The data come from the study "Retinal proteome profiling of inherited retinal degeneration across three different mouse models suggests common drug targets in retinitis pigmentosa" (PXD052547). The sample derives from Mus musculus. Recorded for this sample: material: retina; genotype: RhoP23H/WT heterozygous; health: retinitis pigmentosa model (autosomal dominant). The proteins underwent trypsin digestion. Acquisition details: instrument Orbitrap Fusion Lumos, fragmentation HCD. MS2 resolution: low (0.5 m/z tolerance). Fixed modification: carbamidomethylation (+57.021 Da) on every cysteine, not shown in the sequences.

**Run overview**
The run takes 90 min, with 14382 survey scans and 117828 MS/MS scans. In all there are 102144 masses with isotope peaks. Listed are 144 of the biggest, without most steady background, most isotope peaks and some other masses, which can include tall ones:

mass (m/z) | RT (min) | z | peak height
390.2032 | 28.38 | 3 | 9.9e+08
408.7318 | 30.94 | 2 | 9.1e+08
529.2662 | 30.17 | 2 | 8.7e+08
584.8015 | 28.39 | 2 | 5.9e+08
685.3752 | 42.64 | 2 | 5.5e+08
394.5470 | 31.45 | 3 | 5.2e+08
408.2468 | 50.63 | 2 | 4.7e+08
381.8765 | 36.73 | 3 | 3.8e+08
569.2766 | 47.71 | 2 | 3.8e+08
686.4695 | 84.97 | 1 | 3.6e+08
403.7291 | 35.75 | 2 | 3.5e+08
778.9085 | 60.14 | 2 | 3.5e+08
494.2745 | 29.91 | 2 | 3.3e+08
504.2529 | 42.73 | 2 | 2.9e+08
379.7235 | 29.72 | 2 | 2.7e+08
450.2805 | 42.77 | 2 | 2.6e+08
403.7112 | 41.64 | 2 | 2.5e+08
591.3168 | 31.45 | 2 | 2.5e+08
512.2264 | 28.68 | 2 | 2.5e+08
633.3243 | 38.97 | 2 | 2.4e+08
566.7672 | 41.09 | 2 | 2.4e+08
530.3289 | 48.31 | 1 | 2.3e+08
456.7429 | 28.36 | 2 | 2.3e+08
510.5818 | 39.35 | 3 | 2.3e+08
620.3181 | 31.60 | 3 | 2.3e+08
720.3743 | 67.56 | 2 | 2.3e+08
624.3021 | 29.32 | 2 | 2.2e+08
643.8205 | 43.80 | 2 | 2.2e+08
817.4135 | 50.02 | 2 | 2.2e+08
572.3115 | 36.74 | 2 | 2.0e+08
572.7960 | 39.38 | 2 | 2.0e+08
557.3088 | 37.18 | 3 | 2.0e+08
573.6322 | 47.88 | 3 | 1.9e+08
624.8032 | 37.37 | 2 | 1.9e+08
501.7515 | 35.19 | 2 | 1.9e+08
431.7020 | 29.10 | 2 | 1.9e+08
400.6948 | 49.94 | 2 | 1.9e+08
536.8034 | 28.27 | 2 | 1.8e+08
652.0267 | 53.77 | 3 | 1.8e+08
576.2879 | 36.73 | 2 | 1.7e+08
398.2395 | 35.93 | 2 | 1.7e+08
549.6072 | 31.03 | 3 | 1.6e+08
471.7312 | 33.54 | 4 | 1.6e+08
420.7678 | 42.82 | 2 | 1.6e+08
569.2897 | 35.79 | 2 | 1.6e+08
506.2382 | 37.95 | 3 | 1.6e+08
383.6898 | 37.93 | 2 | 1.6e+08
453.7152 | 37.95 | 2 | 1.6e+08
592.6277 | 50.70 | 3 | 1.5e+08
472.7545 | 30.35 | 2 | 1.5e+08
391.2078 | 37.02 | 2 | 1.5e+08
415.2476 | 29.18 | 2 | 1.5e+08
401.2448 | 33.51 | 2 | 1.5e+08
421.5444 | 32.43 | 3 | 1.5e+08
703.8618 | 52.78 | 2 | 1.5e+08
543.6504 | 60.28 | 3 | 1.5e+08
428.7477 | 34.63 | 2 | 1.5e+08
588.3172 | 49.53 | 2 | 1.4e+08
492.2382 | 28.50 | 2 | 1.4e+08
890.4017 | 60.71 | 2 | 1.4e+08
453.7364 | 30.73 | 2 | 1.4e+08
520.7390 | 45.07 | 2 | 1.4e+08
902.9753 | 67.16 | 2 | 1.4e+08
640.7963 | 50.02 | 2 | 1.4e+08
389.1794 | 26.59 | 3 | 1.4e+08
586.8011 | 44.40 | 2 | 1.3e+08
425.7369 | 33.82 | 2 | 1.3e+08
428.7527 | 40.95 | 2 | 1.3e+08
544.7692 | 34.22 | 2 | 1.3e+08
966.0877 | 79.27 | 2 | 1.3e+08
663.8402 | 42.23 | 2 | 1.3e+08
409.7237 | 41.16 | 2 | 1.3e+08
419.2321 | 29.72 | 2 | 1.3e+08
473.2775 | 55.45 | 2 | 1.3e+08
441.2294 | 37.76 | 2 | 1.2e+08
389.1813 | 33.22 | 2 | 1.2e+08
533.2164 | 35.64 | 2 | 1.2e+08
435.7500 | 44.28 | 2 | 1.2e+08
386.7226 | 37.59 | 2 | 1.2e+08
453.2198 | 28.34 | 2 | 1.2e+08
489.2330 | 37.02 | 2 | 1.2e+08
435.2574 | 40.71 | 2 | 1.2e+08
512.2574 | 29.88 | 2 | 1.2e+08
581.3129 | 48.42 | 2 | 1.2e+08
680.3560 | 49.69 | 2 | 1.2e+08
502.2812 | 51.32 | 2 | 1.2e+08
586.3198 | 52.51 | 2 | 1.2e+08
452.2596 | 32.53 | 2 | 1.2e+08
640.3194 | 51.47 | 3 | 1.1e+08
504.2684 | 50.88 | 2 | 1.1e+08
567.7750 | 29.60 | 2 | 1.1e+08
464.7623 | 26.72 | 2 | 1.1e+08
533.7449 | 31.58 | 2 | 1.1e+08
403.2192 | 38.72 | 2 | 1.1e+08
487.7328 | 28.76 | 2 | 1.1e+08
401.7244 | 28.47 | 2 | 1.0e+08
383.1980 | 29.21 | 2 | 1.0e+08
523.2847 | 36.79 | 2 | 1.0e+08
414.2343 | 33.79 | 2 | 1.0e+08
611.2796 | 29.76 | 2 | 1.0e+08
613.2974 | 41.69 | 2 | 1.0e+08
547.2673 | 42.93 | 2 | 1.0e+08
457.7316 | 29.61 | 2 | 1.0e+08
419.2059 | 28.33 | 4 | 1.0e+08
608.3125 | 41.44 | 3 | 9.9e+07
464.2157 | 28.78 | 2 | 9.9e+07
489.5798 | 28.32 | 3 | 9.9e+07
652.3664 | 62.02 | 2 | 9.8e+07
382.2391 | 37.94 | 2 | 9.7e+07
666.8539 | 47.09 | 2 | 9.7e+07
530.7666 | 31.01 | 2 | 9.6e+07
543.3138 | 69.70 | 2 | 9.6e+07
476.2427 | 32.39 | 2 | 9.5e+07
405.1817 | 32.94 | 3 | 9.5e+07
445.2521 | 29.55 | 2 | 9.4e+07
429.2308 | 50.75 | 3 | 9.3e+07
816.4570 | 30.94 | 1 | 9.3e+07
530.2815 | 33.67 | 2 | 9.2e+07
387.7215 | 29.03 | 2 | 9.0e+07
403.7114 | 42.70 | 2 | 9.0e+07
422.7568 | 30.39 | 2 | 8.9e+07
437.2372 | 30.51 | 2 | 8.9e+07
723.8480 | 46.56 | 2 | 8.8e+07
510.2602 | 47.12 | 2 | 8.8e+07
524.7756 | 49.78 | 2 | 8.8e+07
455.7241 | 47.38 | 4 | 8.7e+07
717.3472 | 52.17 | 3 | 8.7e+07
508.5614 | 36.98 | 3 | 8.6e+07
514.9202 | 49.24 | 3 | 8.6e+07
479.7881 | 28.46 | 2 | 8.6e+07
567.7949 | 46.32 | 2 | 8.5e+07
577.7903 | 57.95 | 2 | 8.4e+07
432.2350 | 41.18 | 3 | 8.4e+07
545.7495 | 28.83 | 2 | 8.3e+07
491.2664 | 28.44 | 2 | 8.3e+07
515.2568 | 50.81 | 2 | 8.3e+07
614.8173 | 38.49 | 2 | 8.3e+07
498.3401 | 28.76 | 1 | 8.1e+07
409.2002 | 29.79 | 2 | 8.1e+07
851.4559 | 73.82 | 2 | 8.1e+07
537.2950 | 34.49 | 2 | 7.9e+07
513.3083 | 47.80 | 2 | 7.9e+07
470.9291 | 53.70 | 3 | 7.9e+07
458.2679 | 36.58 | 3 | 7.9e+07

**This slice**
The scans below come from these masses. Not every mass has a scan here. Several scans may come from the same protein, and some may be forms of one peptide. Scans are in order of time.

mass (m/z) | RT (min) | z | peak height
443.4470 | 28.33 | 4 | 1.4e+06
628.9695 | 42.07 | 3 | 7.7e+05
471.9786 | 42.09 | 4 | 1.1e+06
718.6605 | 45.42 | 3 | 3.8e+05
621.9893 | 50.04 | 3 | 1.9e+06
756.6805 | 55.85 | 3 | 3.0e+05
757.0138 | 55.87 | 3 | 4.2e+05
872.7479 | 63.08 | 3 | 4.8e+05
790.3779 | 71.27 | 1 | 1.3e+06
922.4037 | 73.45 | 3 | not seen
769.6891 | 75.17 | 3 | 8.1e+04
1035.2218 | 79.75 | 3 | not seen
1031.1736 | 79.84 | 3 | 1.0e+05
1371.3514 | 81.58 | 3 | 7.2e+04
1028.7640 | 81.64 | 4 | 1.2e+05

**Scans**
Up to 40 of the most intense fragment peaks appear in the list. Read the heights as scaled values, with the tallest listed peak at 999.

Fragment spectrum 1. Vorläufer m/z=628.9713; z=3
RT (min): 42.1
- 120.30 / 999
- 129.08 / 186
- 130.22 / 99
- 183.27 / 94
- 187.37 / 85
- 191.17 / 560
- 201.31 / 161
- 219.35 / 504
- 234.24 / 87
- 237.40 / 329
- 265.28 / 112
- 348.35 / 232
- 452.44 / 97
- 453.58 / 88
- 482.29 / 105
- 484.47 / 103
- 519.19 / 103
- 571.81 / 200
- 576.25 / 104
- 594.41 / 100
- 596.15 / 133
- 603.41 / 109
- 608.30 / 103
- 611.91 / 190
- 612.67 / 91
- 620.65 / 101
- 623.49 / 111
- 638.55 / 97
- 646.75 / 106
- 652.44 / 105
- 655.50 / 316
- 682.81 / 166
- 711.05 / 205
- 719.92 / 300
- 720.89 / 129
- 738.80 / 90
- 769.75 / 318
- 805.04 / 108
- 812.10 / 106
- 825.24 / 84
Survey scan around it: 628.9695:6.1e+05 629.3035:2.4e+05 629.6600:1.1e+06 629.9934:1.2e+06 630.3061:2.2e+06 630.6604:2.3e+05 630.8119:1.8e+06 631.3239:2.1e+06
Ion assignments: F immonium 120.30 | a2 191.17 | b2 219.35 | y13++ or b13++ 769.75 | y11++ 655.50 | y12++ 719.92 | b3 348.35 | y1-H2O 129.08 | b5 576.25 | y9++ 519.19 | y4 484.47 | y5-H2O 594.41 | y2 234.24
Candidates:
1) FAEVECLAESHQHLSK - 99%
From: Chromodomain-helicase-DNA-binding protein 4 (Chd4, Q6PDQ2)

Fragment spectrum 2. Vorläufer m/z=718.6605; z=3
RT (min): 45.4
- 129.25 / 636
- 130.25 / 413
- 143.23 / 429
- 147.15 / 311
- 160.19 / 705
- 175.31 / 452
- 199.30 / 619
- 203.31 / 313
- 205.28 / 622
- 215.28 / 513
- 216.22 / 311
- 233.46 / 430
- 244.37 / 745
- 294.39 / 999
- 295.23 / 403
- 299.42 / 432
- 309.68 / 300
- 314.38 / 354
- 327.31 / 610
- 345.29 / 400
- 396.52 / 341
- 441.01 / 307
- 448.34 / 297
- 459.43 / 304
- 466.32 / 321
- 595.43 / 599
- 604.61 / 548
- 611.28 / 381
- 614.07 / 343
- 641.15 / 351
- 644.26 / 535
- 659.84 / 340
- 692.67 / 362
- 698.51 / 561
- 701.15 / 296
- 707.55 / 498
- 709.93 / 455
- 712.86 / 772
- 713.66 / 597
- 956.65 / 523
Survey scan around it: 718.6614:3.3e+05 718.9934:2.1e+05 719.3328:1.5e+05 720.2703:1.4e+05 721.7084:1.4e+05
Ion assignments: y2 294.39 | parent-H2O+++ 712.86 | b3 244.37 | y1-H2O 129.25 | y5 595.43 | b2 143.23 | b4 345.29 | y12++ 692.67 | y4 466.32 | y1 147.15 | b5 459.43 | y4-H2O 448.34
Candidates:
1) AATTNPSQGEDLKMDEGN[Deamidated]FK - 95%
From: Neural cell adhesion molecule 1 (Ncam1, P13595)

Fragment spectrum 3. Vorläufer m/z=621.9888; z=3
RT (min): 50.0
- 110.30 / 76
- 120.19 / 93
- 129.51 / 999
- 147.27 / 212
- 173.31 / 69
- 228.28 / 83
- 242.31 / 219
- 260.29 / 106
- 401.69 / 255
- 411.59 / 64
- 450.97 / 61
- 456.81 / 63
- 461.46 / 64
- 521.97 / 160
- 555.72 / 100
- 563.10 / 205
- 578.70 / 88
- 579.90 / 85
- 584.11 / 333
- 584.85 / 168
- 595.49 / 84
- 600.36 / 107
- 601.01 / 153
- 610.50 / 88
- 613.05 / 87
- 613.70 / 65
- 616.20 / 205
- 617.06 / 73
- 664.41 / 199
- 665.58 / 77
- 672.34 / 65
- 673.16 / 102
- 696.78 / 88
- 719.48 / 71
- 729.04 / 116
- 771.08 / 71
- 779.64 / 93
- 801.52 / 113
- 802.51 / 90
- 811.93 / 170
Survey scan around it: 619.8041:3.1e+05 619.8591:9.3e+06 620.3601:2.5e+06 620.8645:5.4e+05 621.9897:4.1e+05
Ion assignments: y15+++ 584.11 | b2 242.31 | y1 147.27 | y6 664.41 | y9++ 521.97 | b13++ 729.04 | y7 801.52 | b10++ 600.36 | y2 260.29 | F immonium 120.19 | y6 M+1 665.58 | H immonium 110.30 | b12++ 672.34
Candidates:
1) LKGEM[Oxidation]MDLQHGSLFLK picked at isotope +1 - 85%
From: L-lactate dehydrogenase A chain (Ldha, P06151)

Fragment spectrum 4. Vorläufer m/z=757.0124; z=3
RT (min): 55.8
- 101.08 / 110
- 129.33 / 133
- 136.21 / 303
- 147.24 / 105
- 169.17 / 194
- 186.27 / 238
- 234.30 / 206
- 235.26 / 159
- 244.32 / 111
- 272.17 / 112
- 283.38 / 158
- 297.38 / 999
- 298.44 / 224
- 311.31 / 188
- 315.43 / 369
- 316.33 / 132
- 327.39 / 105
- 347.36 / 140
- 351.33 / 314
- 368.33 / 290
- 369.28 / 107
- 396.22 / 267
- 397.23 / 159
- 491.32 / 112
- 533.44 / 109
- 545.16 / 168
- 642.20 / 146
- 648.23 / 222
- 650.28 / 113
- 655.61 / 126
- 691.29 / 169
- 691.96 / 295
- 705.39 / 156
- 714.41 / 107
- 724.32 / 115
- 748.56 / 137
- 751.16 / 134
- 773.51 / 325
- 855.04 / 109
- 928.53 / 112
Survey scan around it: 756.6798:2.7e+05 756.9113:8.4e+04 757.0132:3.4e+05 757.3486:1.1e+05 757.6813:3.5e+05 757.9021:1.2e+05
Ion assignments: b3-H2O 297.38 | b3 315.43 | Y immonium 136.21 | b4-H2O 396.22 | y2 234.30 | b2-H2O 169.17 | y3 347.36 | y6-H2O 748.56 | parent-H2O+++ 751.16 | b6 724.32 | y1 147.24
Candidates:
1) EGQVFYYAEDYHQQYLSK picked at isotope +1 - 50%
2) EGQVFYYAEDYHQ[Deamidated]QYLSK - 15%
3) EGQVFYYAEDYHQQ[Deamidated]YLSK - 15%
From: Mitochondrial peptide methionine sulfoxide reductase (Msra, Q9D6Y7), if the peptide is right

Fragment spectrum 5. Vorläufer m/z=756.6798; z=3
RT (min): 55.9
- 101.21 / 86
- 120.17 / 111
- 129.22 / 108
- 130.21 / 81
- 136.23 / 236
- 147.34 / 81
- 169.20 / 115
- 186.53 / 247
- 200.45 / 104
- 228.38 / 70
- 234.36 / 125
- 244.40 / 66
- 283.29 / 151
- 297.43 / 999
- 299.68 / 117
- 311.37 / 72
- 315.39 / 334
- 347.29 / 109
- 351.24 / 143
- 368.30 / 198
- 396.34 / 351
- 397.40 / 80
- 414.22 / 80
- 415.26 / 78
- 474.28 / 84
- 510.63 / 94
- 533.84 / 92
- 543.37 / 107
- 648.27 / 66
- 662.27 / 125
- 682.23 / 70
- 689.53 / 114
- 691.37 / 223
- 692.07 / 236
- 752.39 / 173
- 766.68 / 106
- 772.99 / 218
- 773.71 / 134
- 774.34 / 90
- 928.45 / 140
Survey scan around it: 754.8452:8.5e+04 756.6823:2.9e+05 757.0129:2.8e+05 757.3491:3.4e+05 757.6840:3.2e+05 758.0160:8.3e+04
Ion assignments: b3-H2O 297.43 | b4-H2O 396.34 | b3 315.39 | Y immonium 136.23 | y11++ 691.37 | y12++ 772.99 | y2 234.36 | b2-H2O 169.20 | F immonium 120.17 | y3 347.29 | y1-H2O 129.22 | b5-H2O 543.37 | y6 766.68 | y4 510.63 | y1 147.34 | b4 414.22
Candidates:
1) EGQVFYYAEDYHQQYLSK - 99%
From: Mitochondrial peptide methionine sulfoxide reductase (Msra, Q9D6Y7)

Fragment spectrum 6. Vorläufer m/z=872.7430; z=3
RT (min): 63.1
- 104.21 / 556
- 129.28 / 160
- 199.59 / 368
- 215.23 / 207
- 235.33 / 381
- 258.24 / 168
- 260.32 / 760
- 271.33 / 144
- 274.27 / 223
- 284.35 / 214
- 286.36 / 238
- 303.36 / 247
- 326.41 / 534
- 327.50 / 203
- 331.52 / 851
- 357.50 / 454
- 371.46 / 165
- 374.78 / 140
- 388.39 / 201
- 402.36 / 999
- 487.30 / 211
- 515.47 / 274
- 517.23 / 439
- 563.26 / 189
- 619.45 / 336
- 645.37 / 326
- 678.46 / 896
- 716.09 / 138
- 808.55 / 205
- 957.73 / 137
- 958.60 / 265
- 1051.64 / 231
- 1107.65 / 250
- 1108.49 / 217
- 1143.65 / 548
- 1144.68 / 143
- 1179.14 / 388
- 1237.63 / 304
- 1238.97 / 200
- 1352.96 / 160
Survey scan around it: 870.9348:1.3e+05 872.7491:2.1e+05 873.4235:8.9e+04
Ion assignments: b5 402.36 | b4 331.52 | b3 260.32 | M immonium 104.21 | y20++ 1143.65 | y4 517.23 | y21++ 1179.14 | y10++ 619.45 | y5 645.37 | y10 1237.63 | b6 515.47 | y16++ 958.60 | a4 303.36 | y18++ 1051.64 | y6 808.55 | y3 388.39 | y2-NH3 or b6++ 258.24 | y3-NH3 371.46 | b2 or y1-H2O 129.28 | y11 1352.96
Candidates:
1) AGMAAIADPHSQ[Deamidated]LDPNSMYQELQK - 70%
2) AGMAAIADPHSQLDPN[Deamidated]SMYQELQK - 10%
The doubt is over which residue is modified.
From: Long-chain fatty acid transport protein 1 (Slc27a1, Q60714), if the peptide is right

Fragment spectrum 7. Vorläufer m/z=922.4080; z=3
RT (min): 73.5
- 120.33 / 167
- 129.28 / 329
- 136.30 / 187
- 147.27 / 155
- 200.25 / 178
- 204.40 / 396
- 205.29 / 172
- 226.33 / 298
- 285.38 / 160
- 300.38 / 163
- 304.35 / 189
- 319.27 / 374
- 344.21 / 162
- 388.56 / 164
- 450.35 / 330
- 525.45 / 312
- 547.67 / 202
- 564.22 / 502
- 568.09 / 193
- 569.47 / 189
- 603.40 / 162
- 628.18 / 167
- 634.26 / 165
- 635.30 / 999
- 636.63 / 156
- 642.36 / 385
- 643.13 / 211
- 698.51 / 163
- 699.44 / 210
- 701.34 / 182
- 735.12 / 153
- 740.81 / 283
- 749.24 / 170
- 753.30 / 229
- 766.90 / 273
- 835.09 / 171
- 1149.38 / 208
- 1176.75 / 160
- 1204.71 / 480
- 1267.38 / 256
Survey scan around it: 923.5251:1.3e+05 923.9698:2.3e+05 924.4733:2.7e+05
Ion assignments: y6 635.30 | y5 564.22 | y2 204.40 | b6 642.36 | y3 319.27 | y4 450.35 | y1-H2O 129.28 | b7 699.44 | b3 304.35 | Y immonium 136.30 | b14++ 749.24 | b12++ 634.26 | y1 147.27
Candidates:
1) FGVPQIGEFYGATECNCSIANMDGK - 90%
From: Long-chain fatty acid transport protein 1 (Slc27a1, Q60714)

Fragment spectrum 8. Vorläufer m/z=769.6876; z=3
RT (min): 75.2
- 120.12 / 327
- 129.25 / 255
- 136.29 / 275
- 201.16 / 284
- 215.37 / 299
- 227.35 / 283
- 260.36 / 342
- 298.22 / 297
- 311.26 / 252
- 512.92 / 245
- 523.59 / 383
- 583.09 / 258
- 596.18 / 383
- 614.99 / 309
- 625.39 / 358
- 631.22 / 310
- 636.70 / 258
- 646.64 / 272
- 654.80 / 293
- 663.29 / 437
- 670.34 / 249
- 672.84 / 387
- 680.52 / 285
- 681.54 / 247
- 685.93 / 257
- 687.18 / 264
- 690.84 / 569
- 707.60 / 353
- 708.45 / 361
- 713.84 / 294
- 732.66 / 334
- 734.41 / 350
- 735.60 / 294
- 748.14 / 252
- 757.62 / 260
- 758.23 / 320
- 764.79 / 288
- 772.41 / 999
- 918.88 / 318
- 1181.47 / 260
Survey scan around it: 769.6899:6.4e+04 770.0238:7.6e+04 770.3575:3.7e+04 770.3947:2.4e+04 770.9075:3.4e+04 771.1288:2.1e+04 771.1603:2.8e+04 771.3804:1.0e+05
Ion assignments: none made
Candidates: none found

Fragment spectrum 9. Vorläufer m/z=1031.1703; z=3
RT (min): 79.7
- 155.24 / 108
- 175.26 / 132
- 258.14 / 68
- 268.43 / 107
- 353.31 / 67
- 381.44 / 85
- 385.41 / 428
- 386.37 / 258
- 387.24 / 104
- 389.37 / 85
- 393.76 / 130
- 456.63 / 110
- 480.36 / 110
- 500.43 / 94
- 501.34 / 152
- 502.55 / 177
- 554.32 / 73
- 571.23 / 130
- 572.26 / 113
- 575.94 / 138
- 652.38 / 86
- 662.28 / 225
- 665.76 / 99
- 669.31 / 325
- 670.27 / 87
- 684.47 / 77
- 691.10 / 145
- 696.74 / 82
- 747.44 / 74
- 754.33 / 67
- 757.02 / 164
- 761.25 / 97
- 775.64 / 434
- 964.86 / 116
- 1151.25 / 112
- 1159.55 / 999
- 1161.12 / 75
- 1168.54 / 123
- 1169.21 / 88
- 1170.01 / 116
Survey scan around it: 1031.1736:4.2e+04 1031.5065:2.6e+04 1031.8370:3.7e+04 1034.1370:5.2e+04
Ion assignments: y21++ 1159.55 | b7 775.64 | y3 385.41 | b6 662.28 | b5 502.55 | y12++ 691.10 | y1 175.26 | y10 or b22++ 1168.54 | y4 500.43 | b4 389.37
Candidates:
1) DSEGLCIPCQ[Deamidated]PGEPGLLVGQINQQDPLR - 25%
From: Long-chain fatty acid transport protein 1 (Slc27a1, Q60714), if the peptide is right

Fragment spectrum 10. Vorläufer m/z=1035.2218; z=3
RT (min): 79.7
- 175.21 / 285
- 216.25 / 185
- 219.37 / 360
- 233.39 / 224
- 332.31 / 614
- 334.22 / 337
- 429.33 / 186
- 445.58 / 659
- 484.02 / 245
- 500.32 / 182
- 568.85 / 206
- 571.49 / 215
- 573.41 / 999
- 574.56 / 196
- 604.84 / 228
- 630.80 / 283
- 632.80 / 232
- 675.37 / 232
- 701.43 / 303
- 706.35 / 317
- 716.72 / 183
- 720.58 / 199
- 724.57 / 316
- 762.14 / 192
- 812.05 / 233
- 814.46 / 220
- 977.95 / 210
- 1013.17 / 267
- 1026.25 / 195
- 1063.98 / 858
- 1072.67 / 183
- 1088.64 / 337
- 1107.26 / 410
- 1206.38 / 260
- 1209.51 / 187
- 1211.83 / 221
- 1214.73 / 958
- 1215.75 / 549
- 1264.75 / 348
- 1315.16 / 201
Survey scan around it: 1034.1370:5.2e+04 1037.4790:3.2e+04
Ion assignments: y5 573.41 | y21++ 1214.73 | b4 445.58 | b3 332.31 | y19++ 1107.26 | b2 219.37 | b19++ 1088.64 | y6 701.43 | b6 675.37 | y7 814.46 | y13++ 720.58 | y5 M+1 574.56
Candidates:
1) AFLLMVSQYQQPQENEVAVLLKPISEK picked at isotope +1 - 65%
2) AFLLMVSQ[Deamidated]YQQPQENEVAVLLKPISEK - 5%
From: Adenylyl cyclase-associated protein 2 (Cap2, Q9CYT6), if the peptide is right

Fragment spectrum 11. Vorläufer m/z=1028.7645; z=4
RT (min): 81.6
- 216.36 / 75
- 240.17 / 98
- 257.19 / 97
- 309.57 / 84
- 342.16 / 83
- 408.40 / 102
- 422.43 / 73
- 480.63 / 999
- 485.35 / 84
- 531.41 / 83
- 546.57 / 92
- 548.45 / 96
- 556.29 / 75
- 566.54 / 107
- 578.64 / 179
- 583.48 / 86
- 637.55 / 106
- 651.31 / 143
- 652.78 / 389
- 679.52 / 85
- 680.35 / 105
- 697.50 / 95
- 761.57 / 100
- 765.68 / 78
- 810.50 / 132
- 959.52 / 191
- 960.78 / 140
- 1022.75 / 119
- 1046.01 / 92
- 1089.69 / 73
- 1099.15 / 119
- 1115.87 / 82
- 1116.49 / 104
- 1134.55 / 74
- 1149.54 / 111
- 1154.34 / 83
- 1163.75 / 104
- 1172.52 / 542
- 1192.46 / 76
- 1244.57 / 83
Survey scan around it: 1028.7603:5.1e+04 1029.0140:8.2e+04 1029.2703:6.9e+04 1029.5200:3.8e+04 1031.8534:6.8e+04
Ion assignments: y8++ 480.63 | b22++ 1172.52 | y5 652.78 | y8 959.52 | b10++ 578.64 | b6-NH3 680.35 | y3 408.40 | b6 697.50 | b5-NH3 583.48 | b6-H2O 679.52 | b21++ 1115.87 | y6 765.68 | b2 216.36 | y22-NH3++ 1134.55
Candidates:
1) SQQQKPEEEAVSSSQSPTATEIPGPLGSGLMPPLPFFNK picked at isotope +1 - 40%
2) SQQQ[Deamidated]KPEEEAVSSSQSPTATEIPGPLGSGLMPPLPFFNK - 5%
3) SQQ[Deamidated]QKPEEEAVSSSQSPTATEIPGPLGSGLMPPLPFFNK - 5%
From: Reticulon-1 (Rtn1, Q8K0T0), if the peptide is right

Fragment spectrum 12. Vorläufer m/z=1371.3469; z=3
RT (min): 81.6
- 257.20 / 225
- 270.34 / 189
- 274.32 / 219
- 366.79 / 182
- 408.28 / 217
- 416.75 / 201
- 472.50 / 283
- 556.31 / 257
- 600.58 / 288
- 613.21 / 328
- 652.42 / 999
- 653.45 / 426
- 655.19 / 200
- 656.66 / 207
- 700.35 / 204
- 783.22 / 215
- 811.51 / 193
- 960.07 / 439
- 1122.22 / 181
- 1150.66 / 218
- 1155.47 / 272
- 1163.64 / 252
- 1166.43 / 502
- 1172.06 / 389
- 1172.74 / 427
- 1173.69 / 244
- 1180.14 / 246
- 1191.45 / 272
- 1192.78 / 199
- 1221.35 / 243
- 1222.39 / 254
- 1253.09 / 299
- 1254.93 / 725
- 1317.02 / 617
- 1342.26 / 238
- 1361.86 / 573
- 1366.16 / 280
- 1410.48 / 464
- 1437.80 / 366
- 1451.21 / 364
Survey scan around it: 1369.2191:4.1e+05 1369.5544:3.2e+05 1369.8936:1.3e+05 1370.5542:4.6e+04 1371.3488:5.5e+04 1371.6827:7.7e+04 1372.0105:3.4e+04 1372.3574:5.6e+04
Ion assignments: b11 1254.93 | b22++ 1172.06 | b5 600.58 | b4 472.50 | b10 1155.47 | y4 556.31
Candidates:
1) SQQQKPEEEAVSSSQSPTATEIPGPLGSGLMPPLPFFN[Deamidated]K - 45%
2) SQQQKPEEEAVSSSQSPTATEIPGPLGSGLMPPLPFFNK picked at isotope +1 - 10%
From: Reticulon-1 (Rtn1, Q8K0T0), if the peptide is right

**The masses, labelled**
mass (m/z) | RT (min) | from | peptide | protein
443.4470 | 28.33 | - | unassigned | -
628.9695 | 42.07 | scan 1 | FAEVECLAESHQHLSK | Chd4
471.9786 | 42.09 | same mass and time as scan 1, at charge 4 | FAEVECLAESHQHLSK | Chd4
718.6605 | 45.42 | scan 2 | AATTNPSQGEDLKMDEGN[Deamidated]FK | Ncam1
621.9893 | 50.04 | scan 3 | LKGEM[Oxidation]MDLQHGSLFLK picked at isotope +1 | Ldha
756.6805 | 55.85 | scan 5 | EGQVFYYAEDYHQQYLSK | Msra
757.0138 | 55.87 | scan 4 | EGQVFYYAEDYHQQYLSK picked at isotope +1 (only a guess) | Msra, if the peptide is right
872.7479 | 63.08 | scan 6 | AGMAAIADPHSQ[Deamidated]LDPNSMYQELQK (uncertain) | Slc27a1, if the peptide is right
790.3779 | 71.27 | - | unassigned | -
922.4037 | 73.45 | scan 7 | FGVPQIGEFYGATECNCSIANMDGK | Slc27a1
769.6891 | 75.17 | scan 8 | unassigned | -
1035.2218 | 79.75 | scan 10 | AFLLMVSQYQQPQENEVAVLLKPISEK picked at isotope +1 (uncertain) | Cap2, if the peptide is right
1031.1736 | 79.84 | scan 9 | DSEGLCIPCQ[Deamidated]PGEPGLLVGQINQQDPLR (only a guess) | Slc27a1, if the peptide is right
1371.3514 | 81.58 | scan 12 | SQQQKPEEEAVSSSQSPTATEIPGPLGSGLMPPLPFFN[Deamidated]K (only a guess) | Rtn1, if the peptide is right
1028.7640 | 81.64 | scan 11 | SQQQKPEEEAVSSSQSPTATEIPGPLGSGLMPPLPFFNK picked at isotope +1 (only a guess) | Rtn1, if the peptide is right